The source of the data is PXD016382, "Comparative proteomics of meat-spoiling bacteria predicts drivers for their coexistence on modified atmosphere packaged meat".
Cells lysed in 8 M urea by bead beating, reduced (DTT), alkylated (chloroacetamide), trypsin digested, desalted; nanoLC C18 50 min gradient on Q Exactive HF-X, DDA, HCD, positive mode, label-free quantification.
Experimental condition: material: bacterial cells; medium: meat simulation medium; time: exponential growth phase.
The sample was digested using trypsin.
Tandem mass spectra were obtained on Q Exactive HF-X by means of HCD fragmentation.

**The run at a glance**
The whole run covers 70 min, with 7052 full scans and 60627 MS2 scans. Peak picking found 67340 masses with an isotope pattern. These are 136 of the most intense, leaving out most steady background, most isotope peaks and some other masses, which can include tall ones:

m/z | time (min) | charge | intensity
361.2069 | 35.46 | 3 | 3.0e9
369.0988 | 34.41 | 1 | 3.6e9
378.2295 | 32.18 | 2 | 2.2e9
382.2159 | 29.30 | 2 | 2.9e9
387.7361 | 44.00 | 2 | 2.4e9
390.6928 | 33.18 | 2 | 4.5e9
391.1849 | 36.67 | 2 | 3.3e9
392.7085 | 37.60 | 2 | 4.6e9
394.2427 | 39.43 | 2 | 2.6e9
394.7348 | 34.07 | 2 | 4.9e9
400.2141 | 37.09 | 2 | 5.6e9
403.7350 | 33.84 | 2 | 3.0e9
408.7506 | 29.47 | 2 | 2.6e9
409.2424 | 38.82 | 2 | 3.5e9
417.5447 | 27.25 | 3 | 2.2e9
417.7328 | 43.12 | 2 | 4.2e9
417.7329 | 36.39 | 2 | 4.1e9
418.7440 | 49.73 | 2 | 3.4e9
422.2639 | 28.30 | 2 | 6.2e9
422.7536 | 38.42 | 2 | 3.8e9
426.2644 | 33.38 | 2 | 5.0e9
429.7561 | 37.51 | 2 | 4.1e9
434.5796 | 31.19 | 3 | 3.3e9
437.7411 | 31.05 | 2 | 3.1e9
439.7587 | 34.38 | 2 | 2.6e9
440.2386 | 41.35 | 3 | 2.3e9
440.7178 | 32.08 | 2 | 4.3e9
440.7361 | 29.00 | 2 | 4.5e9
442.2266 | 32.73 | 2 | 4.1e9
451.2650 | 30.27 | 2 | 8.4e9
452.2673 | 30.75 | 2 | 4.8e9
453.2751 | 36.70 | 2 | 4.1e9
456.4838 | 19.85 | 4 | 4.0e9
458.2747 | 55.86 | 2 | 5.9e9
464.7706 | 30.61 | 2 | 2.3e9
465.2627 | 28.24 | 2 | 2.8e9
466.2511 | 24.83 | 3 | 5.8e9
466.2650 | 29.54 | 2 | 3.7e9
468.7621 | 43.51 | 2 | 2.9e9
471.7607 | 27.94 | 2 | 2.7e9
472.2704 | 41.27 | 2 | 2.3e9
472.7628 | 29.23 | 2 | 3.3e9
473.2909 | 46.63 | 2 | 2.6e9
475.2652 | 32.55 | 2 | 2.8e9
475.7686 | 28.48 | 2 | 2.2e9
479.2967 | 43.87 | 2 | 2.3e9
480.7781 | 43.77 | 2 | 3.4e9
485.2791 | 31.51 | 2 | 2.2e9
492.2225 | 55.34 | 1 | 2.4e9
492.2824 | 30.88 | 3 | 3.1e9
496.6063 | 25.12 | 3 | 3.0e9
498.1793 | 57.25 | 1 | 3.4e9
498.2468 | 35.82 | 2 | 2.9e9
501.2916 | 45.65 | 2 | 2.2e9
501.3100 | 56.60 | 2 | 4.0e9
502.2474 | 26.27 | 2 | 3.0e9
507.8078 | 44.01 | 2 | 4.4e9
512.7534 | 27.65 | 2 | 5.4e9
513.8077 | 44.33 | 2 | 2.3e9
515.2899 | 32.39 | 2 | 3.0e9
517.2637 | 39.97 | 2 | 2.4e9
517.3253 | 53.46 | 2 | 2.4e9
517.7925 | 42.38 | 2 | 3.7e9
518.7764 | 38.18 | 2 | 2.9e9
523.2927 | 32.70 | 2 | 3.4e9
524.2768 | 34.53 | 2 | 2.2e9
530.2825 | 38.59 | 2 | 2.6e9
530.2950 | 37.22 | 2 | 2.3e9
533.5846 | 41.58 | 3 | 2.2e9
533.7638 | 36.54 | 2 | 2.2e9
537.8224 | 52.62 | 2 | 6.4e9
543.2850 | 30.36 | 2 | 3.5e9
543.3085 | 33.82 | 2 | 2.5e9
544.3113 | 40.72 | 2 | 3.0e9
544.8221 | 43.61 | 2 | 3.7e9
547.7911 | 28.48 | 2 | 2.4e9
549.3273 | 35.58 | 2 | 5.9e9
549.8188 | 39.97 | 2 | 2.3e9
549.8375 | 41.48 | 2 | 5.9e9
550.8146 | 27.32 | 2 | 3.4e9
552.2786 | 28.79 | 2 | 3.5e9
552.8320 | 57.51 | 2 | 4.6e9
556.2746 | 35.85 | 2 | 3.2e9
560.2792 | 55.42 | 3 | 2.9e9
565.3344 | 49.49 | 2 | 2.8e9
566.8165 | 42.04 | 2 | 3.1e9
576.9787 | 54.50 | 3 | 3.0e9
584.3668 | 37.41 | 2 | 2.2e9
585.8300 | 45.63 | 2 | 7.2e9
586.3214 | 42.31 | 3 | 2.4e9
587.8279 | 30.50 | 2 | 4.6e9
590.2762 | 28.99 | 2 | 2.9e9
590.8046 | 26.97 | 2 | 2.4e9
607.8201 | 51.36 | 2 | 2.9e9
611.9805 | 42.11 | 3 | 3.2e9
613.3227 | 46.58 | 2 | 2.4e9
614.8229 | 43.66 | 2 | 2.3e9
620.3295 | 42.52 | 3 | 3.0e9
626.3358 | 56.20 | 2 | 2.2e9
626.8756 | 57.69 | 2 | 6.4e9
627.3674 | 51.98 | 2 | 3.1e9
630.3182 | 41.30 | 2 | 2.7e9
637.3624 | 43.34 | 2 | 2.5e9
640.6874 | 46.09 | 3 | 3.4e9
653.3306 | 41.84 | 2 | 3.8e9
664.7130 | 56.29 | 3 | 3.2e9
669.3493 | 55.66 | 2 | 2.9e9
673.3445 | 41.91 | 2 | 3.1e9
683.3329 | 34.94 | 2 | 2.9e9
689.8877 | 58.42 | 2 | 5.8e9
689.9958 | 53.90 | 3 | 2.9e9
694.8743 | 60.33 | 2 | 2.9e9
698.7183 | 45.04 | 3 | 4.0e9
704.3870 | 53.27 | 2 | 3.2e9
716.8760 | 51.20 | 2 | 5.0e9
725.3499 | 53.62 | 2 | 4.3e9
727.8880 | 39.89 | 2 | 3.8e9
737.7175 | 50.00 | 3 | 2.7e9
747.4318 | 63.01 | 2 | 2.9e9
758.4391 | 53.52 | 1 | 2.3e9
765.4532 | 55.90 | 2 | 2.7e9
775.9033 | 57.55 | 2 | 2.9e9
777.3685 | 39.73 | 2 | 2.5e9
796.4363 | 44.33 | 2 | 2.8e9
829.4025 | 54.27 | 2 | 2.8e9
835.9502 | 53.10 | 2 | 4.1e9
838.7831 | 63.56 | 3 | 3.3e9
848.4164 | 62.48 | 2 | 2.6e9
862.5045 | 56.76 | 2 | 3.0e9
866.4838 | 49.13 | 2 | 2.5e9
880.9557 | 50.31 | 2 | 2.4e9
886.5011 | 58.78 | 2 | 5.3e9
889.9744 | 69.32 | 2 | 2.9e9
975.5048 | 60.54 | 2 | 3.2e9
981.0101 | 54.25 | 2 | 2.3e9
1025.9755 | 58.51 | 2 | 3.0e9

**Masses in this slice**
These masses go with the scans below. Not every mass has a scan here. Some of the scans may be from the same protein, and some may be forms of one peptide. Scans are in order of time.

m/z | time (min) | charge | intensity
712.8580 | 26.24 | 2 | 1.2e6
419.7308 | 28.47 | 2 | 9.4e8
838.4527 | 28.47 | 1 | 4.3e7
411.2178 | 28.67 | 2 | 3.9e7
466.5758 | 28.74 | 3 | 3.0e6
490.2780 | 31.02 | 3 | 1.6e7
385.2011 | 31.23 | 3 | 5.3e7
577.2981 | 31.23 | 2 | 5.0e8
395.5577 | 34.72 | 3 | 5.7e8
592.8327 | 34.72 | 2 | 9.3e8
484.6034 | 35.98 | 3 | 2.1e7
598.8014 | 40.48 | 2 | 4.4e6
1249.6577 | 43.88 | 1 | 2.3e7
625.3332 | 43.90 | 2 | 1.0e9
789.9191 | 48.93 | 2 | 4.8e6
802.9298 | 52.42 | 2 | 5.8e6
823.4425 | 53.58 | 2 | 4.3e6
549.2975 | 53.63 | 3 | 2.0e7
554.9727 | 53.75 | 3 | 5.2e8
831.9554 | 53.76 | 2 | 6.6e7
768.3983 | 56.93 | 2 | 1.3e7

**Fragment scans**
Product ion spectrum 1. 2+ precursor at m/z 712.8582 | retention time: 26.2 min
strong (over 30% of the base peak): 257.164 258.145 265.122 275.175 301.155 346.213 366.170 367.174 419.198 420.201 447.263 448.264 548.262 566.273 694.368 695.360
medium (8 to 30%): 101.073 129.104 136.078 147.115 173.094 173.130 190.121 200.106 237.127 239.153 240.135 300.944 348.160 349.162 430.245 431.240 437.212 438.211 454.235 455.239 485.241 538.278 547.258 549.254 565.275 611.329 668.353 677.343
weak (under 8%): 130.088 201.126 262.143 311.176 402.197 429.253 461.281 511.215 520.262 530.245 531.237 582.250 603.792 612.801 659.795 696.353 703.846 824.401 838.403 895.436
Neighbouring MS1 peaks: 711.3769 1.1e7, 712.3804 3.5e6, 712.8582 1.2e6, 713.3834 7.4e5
Peptide: SIEEKFDS[+27.9949]AKDK
Reliability: doubtful, 35%
Protein: CsbD family protein (KII88_07735, A0AB35G0U0), if the peptide is right
Fragment matches:
ion	m/z
y1-H2O	129.104
y1	147.115
a2	173.130
b2	201.126
parent-H2O^2+	703.846
y10^2+	612.801
y7	838.403
y10-H2O^2+	603.792
y4	461.281
y2	262.143
y1-NH3	130.088

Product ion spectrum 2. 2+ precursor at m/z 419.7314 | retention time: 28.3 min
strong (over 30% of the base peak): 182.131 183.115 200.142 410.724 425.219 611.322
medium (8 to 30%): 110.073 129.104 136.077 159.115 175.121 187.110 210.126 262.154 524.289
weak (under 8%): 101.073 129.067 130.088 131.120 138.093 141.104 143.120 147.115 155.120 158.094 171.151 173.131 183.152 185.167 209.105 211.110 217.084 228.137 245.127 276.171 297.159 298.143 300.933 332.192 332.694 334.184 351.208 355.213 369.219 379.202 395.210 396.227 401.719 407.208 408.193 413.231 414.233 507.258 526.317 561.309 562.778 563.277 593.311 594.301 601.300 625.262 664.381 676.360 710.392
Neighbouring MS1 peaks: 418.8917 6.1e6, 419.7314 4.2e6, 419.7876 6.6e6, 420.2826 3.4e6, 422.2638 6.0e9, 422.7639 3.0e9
Peptide: QVSVYSR
Reliability: confident, 99%
Protein: Large ribosomal subunit protein bL27 (rpmA, A0AB35FXE5)
Fragment matches:
ion	m/z
y5	611.322
y3	425.219
parent-H2O^2+	410.724
a2	200.142
int VS-CO	159.115
imm. Y	136.077
y1	175.121
y2	262.154
y4	524.289
b2-H2O	210.126
int VS	187.110
y3-NH3	408.193
y6	710.392
b3-NH3	298.143
y2-NH3	245.127
b2-NH3	211.110
b2	228.137
a1	101.073
b3-H2O	297.159
y1-NH3	158.094
y5-H2O	593.311
y4-NH3	507.258
y3-H2O	407.208
y5-NH3	594.301
b4-H2O	396.227

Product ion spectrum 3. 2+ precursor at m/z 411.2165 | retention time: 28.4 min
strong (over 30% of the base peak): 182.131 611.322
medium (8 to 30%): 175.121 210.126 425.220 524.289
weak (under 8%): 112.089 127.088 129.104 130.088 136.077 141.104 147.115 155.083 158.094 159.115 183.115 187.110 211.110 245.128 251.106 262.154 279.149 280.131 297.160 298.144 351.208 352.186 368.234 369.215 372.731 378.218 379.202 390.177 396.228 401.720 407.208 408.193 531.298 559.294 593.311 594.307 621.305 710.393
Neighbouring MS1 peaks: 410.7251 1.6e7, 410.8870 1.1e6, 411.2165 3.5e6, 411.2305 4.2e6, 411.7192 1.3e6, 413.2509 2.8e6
Against scan 2, this peptide measures about 17.03 Da lighter. Shared peaks include scan 2's y1, y2, y3, y4, y5 and y6. Shifted by that mass: that scan's b2 to 211.110.
Peptide: [-17.0265]-QVSVYSR
Reliability: confident, 99%
Protein: Large ribosomal subunit protein bL27 (rpmA, A0AB35FXE5)
Fragment matches:
ion	m/z
y5	611.322
y3	425.220
y1	175.121
y4	524.289
int VS-CO	159.115
y2	262.154
y5-H2O^2+	297.160
a2	183.115
y3-NH3	408.193
imm. Y	136.077
y2-NH3	245.128
y5-H2O	593.311
y1-NH3	158.094
int VS	187.110
y6	710.393
imm. R-NH3	112.089
b2	211.110
b3-H2O	280.131
int YS	251.106
b4-H2O	379.202
y3-H2O	407.208
b3	298.144

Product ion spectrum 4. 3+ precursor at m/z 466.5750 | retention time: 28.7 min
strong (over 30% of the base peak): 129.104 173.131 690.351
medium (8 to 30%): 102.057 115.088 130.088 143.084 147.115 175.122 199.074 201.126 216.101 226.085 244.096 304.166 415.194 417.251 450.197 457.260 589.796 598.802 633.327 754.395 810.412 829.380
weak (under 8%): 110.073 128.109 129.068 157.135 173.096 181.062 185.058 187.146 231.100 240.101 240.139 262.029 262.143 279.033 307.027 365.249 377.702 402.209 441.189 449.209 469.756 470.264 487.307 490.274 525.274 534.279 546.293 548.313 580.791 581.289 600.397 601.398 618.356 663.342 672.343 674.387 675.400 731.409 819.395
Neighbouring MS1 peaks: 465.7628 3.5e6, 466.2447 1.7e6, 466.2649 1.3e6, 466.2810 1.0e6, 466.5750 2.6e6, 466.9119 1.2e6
Peptide: SIEEKFDSAKDK with an M+1 precursor
Reliability: confident, 99%
Protein: CsbD family protein (KII88_07735, A0AB35G0U0)
Fragment matches:
ion	m/z
a2	173.131
y1-H2O	129.104
y10-H2O^2+	589.796
b2	201.126
y1	147.115
y10^2+	598.802
y1-NH3	130.088
y7	810.412
imm. E	102.057
y2	262.143
y5	548.313
y6	663.342
y8^2+	469.756
y9^2+	534.279
y9-H2O^2+	525.274

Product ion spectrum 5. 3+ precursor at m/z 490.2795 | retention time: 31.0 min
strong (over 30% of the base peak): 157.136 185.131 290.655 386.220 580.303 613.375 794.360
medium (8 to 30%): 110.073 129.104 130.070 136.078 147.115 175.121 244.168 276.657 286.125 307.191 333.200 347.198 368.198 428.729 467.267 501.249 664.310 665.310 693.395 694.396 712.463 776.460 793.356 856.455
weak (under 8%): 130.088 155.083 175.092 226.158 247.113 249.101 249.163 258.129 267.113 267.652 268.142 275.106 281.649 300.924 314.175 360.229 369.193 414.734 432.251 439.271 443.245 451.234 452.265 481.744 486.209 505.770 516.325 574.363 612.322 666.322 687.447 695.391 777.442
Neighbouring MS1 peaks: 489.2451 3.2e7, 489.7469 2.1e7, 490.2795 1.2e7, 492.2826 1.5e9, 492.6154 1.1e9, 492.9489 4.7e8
Peptide: QRGTHIYPGVNVK
Reliability: confident, 99%
Protein: Large ribosomal subunit protein bL27 (rpmA, A0AB35FXE5)
Fragment matches:
ion	m/z
b5	580.303
y6	613.375
b5^2+	290.655
b6^2+	347.198
imm. Y	136.078
y1-H2O	129.104
int PGVN	368.198
y6^2+	307.191
y1	147.115
imm. H	110.073
b7	856.455
b6	693.395
b7^2+	428.729
int PGVNV	467.267
b9^2+	505.770
y1-NH3	130.088
y3	360.229
b2-NH3	268.142
b11^2+	612.322
b5-H2O^2+	281.649
y5	516.325
b4	443.245

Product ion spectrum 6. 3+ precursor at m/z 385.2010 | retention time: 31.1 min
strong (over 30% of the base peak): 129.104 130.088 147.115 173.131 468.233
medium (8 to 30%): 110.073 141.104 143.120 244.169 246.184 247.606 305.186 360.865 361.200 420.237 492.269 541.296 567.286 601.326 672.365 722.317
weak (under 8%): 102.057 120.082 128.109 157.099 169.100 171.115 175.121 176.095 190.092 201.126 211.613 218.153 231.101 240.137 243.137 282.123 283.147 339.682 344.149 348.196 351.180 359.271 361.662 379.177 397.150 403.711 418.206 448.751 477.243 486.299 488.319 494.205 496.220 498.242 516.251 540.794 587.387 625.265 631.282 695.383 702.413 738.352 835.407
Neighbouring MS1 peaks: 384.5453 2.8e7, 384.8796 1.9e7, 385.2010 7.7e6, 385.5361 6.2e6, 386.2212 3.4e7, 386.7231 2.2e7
Peptide: SIEEKFDSAK
Reliability: confident, 99%
Protein: CsbD family protein (KII88_07735, A0AB35G0U0)
Fragment matches:
ion	m/z
a2	173.131
y1-H2O	129.104
y1	147.115
y8-H2O^2+	468.233
y1-NH3	130.088
y5	567.286
y3	305.186
b2	201.126
y6	695.383
y7-H2O^2+	403.711
imm. F	120.082
y6^2+	348.196
y2	218.153
y8^2+	477.243
imm. E	102.057
y6-NH3^2+	339.682

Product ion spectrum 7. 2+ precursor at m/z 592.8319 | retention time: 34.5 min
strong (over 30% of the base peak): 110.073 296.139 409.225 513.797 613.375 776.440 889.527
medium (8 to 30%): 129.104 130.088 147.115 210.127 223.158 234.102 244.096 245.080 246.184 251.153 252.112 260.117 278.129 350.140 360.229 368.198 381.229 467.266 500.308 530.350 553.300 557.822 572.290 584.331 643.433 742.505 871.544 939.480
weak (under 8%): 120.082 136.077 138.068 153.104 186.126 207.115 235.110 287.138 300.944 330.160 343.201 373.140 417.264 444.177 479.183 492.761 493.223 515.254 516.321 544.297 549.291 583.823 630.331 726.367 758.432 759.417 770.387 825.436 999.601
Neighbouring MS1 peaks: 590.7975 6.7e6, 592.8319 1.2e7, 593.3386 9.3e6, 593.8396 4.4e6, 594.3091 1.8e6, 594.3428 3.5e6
Compared with scan 5, this peptide measures about 284.17 Da lighter. Shared peaks include that scan's y1, y3, y5 and y6. Moved by the same mass: that scan's b5 to 296.139 (b3 here), b6 to 409.225 (b4 here), b7 to 572.290 (b5 here).
Peptide: GTHIYPGVNVK
Reliability: confident, 99%
Protein: Large ribosomal subunit protein bL27 (rpmA, A0AB35FXE5)
Fragment matches:
ion	m/z
b3	296.139
y7	776.440
y6	613.375
y9^2+	513.797
b4	409.225
imm. H	110.073
y8	889.527
y1	147.115
b5	572.290
y1-H2O	129.104
b3-H2O	278.129
int HI	251.153
a4	381.229
int HI-CO	223.158
y3	360.229
y1-NH3	130.088
b9	939.480
int PGVN	368.198
int PGVNV	467.266
y2	246.184
b8	825.436
y5	516.321
a5	544.297
y3-NH3	343.201
b7	726.367
parent-H2O^2+	583.823
imm. Y	136.077
y7-NH3	759.417

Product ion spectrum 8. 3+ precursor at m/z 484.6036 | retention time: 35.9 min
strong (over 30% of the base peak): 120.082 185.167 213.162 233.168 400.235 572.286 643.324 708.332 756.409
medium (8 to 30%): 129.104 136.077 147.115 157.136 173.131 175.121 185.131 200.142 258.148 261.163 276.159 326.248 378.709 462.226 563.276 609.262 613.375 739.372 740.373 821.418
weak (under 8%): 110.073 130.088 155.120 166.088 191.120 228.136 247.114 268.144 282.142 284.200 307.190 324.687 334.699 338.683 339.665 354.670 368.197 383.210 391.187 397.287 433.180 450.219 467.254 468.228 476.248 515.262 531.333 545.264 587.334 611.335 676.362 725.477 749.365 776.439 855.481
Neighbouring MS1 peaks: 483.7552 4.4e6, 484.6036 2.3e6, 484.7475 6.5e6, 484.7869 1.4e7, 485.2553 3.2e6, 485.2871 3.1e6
Relative to scan 5, this peptide measures about 17.03 Da lighter. The peaks in common include scan 5's y1, y6 and y6^2+. Moved by the same mass, divided by the ion's charge: scan 5's b5 to 563.276, b5^2+ to 282.142, b6 to 676.362, b6^2+ to 338.683.
Peptide: [-17.0265]-QRGTHIYPGVNVK
Reliability: fairly confident, 90%
Protein: Large ribosomal subunit protein bL27 (rpmA, A0AB35FXE5)
Fragment matches:
ion	m/z
b5	563.276
y1-H2O	129.104
y6	613.375
imm. Y	136.077
b7-H2O	821.418
y1	147.115
b2	268.144
b5^2+	282.142
b5-H2O	545.264
b6^2+	338.683
imm. H	110.073
y1-NH3	130.088
y7	776.439
y6^2+	307.190
b6	676.362
Further peaks fit a co-eluting peptide: LVIAGDGPAR (2+), giving y1 175.121, b2 213.162, b3 326.248, b4 397.287, y4 400.235, y5 515.262, y6 572.286, y7 643.324, y8 756.409, y9 855.481

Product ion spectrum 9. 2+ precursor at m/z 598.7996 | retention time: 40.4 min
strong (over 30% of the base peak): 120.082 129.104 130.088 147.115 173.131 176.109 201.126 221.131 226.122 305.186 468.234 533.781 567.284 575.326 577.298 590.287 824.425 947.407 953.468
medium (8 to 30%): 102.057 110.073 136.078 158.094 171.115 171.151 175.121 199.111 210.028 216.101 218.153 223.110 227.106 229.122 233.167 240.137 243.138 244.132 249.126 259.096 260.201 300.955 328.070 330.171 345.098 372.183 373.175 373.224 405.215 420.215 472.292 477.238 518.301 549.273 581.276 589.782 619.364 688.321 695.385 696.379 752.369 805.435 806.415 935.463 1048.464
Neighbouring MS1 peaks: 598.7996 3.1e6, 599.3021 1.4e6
Relative to scan 6, the neutral mass is about 43.00 Da heavier. Recurring here: that scan's y1, y2, y3, y5, y6 and y8^2+. Moved by the same mass: scan 6's b2 to 244.132.
Peptide: [+43.0058]-SIEEKFDSAK
Reliability: fairly confident, 90%
Protein: CsbD family protein (KII88_07735, A0AB35G0U0)
Fragment matches:
ion	m/z
imm. F	120.082
y1-H2O	129.104
parent-NH3^2+	590.287
y8	953.468
y1	147.115
b2-H2O	226.122
y7	824.425
y3	305.186
y2-NH3	201.126
y1-NH3	130.088
y9^2+	533.781
y5	567.284
y8-H2O^2+	468.234
y6	695.385
int EKF	405.215
b2	244.132
y8-H2O	935.463
y7-H2O	806.415
imm. E	102.057
y8^2+	477.238
y2	218.153
y4	420.215
y5-H2O	549.273
b3	373.175
int EE	259.096
int IE	243.138
int IEE	372.183

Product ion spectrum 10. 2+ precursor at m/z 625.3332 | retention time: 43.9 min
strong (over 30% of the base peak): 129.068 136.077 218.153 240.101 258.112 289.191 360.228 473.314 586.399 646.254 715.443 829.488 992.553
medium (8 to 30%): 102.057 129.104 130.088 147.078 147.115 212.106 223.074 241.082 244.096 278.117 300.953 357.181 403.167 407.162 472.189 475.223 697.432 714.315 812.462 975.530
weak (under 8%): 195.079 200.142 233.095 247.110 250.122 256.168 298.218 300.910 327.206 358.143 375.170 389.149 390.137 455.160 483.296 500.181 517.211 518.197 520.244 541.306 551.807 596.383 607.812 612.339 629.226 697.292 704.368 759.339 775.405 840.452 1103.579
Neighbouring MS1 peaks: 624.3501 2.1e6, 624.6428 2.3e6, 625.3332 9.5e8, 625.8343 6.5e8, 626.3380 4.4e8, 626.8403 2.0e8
Peptide: EQYNEILAAAK
Reliability: confident, 99%
Protein: Large ribosomal subunit protein bL27 (rpmA, A0AB35FXE5)
Fragment matches:
ion	m/z
imm. Y	136.077
b2-H2O	240.101
y5	473.314
y9	992.553
y8	829.488
y4	360.228
y6	586.399
y3	289.191
y7	715.443
b2	258.112
y2	218.153
b5-H2O	646.254
int YN	278.117
y1	147.115
a1	102.057
b2-NH3	241.082
int NE	244.096
int YNE	407.162
y1-H2O	129.104
b3-H2O	403.167
y8-NH3	812.462
y7-H2O	697.432
y1-NH3	130.088
y9-NH3	975.530
int NEI	357.181
y10-H2O^2+	551.807
b4-H2O	517.211
int YNEI	520.244
b4-NH3	518.197
int LAAA	327.206
int YN-CO	250.122
b6-H2O	759.339
int LAA	256.168
y2-H2O	200.142
int YNE-H2O	389.149
y10-NH3	1103.579
int ILA	298.218

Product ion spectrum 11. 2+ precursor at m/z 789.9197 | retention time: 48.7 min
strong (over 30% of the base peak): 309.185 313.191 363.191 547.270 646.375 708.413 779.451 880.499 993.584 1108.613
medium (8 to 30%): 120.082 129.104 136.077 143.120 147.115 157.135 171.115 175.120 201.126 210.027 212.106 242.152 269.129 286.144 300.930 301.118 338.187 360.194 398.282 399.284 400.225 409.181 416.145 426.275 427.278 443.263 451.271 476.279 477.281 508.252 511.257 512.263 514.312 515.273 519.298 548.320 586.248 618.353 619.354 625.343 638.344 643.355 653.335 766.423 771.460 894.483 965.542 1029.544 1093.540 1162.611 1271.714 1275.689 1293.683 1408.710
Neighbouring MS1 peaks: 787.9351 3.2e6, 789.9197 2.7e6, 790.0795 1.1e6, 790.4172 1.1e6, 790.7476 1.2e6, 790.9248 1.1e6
Peptide: VADGQDLTAGSIIYR
Reliability: confident, 99%
Protein: Large ribosomal subunit protein bL27 (rpmA, A0AB35FXE5)
Fragment matches:
ion	m/z
y8	880.499
y7	779.451
y6	708.413
y10	1108.613
y9	993.584
b2	171.115
a2	143.120
int DGQ	301.118
y2	338.187
y3	451.271
int DGQD	416.145
y13	1408.710
y1	175.120
b3	286.144
y12	1293.683
b6	586.248
imm. Y	136.077
y12-H2O^2+	638.344
y12-H2O	1275.689
Further peaks fit a co-eluting peptide: IATTHEIQGPNLPEM[+15.9949]LVVM[+15.9949]DK (3+), giving y1 147.115, y3 409.181, y4 508.252, b6 653.335, b7 766.423, b8 894.483, y9 1093.540

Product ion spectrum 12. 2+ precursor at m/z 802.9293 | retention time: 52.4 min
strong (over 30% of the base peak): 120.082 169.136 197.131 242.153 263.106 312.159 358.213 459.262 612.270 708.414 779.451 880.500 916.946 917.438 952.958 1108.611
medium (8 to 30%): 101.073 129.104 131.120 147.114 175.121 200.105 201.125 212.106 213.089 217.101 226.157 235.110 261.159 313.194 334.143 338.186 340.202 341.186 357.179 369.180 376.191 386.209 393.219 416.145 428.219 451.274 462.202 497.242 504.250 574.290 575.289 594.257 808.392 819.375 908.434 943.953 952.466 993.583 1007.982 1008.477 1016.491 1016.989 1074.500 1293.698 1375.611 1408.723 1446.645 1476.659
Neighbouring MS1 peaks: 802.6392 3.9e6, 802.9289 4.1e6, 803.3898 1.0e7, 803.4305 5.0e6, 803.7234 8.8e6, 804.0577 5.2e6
Relative to scan 11, this peptide measures about 26.02 Da heavier. Shared peaks include that scan's y3, y6, y7, y8, y9, y10, y12 and y13. Shifted by that mass: scan 11's b2 to 197.131, b3 to 312.159, b6 to 612.270.
Peptide: [+26.0157]-VADGQDLTAGSIIYR
Reliability: leaning, 80%
Protein: Large ribosomal subunit protein bL27 (rpmA, A0AB35FXE5), if the peptide is right
Fragment matches:
ion	m/z
a2	169.136
b2	197.131
y8	880.500
b6	612.270
y10	1108.611
y7	779.451
y6	708.414
b3	312.159
y9	993.583
y13	1408.723
b4	369.180
y1	175.121
b5	497.242
a4	341.186
y2	338.186
int QDL	357.179
imm. Q	101.073
y12	1293.698
y3	451.274
int DGQD	416.145
b6-H2O	594.257
b8-H2O	808.392

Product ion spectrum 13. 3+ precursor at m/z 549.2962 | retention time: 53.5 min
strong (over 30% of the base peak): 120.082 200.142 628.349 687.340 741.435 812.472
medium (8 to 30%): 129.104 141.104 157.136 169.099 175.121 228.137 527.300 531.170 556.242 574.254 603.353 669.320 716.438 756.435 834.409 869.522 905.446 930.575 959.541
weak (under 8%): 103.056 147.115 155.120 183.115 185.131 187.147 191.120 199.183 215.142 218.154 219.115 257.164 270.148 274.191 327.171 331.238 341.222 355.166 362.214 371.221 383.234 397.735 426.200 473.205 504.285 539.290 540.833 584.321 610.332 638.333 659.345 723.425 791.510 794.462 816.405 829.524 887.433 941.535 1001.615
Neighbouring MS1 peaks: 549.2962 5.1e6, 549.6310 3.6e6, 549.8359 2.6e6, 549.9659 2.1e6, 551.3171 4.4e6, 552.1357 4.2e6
Peptide: KGGDDTLFALTN[-17.0265]GVVR
Reliability: leaning, 70%
Protein: Large ribosomal subunit protein bL27 (rpmA, A0AB35FXE5), if the peptide is right
Fragment matches:
ion	m/z
imm. F	120.082
y6	628.349
b7	687.340
y7	741.435
y8	812.472
b8	834.409
y5	527.300
b9	905.446
b6	574.254
y1	175.121
b2-NH3	169.099
y9	959.541
int AL-CO	157.136
b6-H2O	556.242
int FA-CO	191.120
y7-H2O	723.425
int FA	219.115
y8-H2O	794.462
b5	473.205
a7	659.345
y2-NH3	257.164
int TL-CO	187.147
int TN[-17.0265]GV	355.166
int TL	215.142
y2	274.191
int AL	185.131
y8-H2O^2+	397.735
y7^2+	371.221
b8-H2O	816.405
y7-H2O^2+	362.214
b9-H2O	887.433
y9-H2O	941.535

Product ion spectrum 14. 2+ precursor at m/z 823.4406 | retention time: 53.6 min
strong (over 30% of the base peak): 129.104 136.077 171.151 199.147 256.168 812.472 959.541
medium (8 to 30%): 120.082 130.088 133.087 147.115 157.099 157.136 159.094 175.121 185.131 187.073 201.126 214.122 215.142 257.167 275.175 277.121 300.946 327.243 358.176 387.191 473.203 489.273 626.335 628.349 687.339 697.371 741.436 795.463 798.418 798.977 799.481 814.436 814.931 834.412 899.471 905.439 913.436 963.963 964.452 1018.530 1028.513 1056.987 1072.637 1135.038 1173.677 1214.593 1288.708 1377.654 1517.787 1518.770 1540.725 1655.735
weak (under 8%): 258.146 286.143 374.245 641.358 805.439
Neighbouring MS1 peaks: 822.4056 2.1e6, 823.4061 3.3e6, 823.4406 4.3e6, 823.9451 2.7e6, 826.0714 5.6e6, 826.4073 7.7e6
Peptide: KGGDDTLFALTN[-17.0265]GVVR
Reliability: leaning, 65%
Protein: Large ribosomal subunit protein bL27 (rpmA, A0AB35FXE5), if the peptide is right
Fragment matches:
ion	m/z
int GVV	256.168
y9	959.541
y8	812.472
y7	741.436
y11	1173.677
parent-NH3^2+	814.931
b5	473.203
y15	1517.787
y6	628.349
parent-H2O^2+	814.436
y1	175.121
b7	687.339
y2-NH3	257.167
y10	1072.637
b9	905.439
imm. F	120.082
b4	358.176
y12	1288.708
b10	1018.530
b8	834.412

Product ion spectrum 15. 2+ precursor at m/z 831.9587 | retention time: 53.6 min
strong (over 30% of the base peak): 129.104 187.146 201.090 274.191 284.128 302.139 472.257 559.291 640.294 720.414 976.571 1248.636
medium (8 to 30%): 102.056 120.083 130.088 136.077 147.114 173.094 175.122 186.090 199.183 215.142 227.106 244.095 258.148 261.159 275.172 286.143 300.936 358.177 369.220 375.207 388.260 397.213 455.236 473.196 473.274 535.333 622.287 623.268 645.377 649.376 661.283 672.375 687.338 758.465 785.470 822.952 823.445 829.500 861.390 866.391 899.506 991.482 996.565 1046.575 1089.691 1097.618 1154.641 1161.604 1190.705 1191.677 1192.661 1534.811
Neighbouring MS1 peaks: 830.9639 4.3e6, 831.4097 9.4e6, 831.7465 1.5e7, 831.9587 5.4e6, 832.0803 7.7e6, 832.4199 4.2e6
Peptide: KGGDDTLFALTNGVVR
Reliability: confident, 99%
Protein: Large ribosomal subunit protein bL27 (rpmA, A0AB35FXE5)
Fragment matches:
ion	m/z
y9	976.571
y2	274.191
y8	829.500
parent-NH3^2+	823.445
parent-H2O^2+	822.952
y11	1190.705
y6	645.377
b4	358.177
y7	758.465
b7	687.338
imm. F	120.083
y1	175.122
y15	1534.811

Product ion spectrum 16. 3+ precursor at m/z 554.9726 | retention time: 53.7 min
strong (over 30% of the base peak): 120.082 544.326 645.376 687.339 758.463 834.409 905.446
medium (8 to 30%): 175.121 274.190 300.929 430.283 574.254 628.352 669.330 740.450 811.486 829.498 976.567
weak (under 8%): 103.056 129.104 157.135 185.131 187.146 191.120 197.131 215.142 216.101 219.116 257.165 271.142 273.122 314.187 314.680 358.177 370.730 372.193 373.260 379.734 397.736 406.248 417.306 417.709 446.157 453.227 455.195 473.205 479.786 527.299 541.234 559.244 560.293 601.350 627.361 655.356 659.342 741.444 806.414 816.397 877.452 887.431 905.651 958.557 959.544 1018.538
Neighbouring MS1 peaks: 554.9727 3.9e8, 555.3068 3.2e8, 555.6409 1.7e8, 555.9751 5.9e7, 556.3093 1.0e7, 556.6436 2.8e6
Same neutral mass as scan 15, at another charge and at about the same time. The peaks in common include scan 15's b4, b7, y1, y2, y6, y7, y8 and y9.
Peptide: KGGDDTLFALTNGVVR
Reliability: confident, 99%
Protein: Large ribosomal subunit protein bL27 (rpmA, A0AB35FXE5)
Fragment matches:
ion	m/z
imm. F	120.082
y6	645.376
b7	687.339
y5	544.326
b9	905.446
y7	758.463
b8	834.409
y8	829.498
y4	430.283
b6	574.254
y1	175.121
y9	976.567
y8-H2O	811.486
y6-NH3	628.352
y2	274.190
y7-H2O	740.450
b7-H2O	669.330
b10	1018.538
b8^2+	417.709
y5-NH3	527.299
int TL	215.142
a7	659.342
b5	473.205
int FA-CO	191.120
int FA	219.116
int AL-CO	157.135
int TL-CO	187.146
y2-NH3	257.165
y7-H2O^2+	370.730
y3	373.260
y8-H2O^2+	406.248
b9^2+	453.227
b11^2+	560.293
int AL	185.131
b9-H2O	887.431
y9-H2O	958.557
b5-H2O	455.195
y6-H2O	627.361
b8-H2O	816.397
y9-NH3	959.544
int TN	216.101
b4	358.177
y9-H2O^2+	479.786
a8	806.414
int TNG	273.122
a9	877.452
y7^2+	379.734
y6-NH3^2+	314.680
int NGV	271.142
y6-H2O^2+	314.187
int TNGV	372.193
int TL-H2O	197.131

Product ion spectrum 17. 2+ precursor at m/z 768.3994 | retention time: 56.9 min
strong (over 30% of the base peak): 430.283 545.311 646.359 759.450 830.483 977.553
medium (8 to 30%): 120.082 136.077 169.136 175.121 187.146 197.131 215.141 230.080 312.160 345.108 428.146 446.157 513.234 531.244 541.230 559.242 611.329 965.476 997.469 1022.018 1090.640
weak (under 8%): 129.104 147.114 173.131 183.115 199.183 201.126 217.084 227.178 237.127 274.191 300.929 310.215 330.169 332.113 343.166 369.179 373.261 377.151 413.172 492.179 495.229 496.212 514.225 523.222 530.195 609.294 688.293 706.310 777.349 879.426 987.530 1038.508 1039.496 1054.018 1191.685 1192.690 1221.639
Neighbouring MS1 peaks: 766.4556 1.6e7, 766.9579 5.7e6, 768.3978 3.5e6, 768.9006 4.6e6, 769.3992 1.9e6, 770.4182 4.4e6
Relative to scan 16, the neutral mass is about 127.11 Da lighter. Shared peaks include that scan's y1, y2, y3 and y4.
Peptide: GGDDTLFALTN[+0.9840]GVVR
Reliability: confident, 99%
Protein: Large ribosomal subunit protein bL27 (rpmA, A0AB35FXE5)
Fragment matches:
ion	m/z
y9	977.553
y8	830.483
y4	430.283
y6	646.359
y7	759.450
y5	545.311
int TL-H2O	197.131
b4	345.108
b5	446.157
y10	1090.640
b6-H2O	541.230
y1	175.121
b6	559.242
b5-H2O	428.146
int TL	215.141
b3	230.080
imm. F	120.082
int TL-CO	187.146
int DTL-H2O	312.160
a6	531.244
int DT	217.084
int DTL	330.169
y2	274.191
b7	706.310
y11 isotope	1192.690
b8	777.349
y11	1191.685
int DDT	332.113
y3	373.261

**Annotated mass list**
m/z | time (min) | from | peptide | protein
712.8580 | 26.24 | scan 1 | SIEEKFDS[+27.9949]AKDK (only a guess) | CsbD family protein (A0AB35G0U0), if the peptide is right
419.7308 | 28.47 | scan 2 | QVSVYSR | rpmA
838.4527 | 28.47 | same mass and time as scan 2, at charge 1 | QVSVYSR | rpmA
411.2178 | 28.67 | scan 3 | [-17.0265]-QVSVYSR | rpmA
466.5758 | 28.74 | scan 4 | SIEEKFDSAKDK with an M+1 precursor | CsbD family protein (A0AB35G0U0)
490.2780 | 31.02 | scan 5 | QRGTHIYPGVNVK | rpmA
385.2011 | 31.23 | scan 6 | SIEEKFDSAK | CsbD family protein (A0AB35G0U0)
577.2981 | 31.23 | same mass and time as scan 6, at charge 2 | SIEEKFDSAK | CsbD family protein (A0AB35G0U0)
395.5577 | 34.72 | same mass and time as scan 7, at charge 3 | GTHIYPGVNVK | rpmA
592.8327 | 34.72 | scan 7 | GTHIYPGVNVK | rpmA
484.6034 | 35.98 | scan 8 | [-17.0265]-QRGTHIYPGVNVK | rpmA
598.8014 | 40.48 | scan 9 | [+43.0058]-SIEEKFDSAK | CsbD family protein (A0AB35G0U0)
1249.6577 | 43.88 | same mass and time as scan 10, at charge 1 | EQYNEILAAAK | rpmA
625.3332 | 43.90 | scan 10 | EQYNEILAAAK | rpmA
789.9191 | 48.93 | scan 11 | VADGQDLTAGSIIYR | rpmA
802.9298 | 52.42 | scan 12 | [+26.0157]-VADGQDLTAGSIIYR (uncertain) | rpmA, if the peptide is right
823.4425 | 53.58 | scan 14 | KGGDDTLFALTN[-17.0265]GVVR (uncertain) | rpmA, if the peptide is right
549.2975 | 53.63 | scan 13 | KGGDDTLFALTN[-17.0265]GVVR (uncertain) | rpmA, if the peptide is right
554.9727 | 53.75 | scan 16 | KGGDDTLFALTNGVVR | rpmA
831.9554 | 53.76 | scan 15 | KGGDDTLFALTNGVVR | rpmA
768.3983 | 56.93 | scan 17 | GGDDTLFALTN[+0.9840]GVVR | rpmA

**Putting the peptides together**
- Scans 2, 3, 5, 7, 8, 10, 11, 15, 16 and 17: 7 peptides of Large ribosomal subunit protein bL27 (rpmA, A0AB35FXE5). These scans cover residues 33-76 and 86-103 of its 103 residues. Scans 12, 13 and 14 may belong here too.
- Scans 4, 6 and 9: 2 peptides of CsbD family protein (KII88_07735, A0AB35G0U0). These scans cover residues 2-13 of its 68 residues. Scan 1 may belong here too.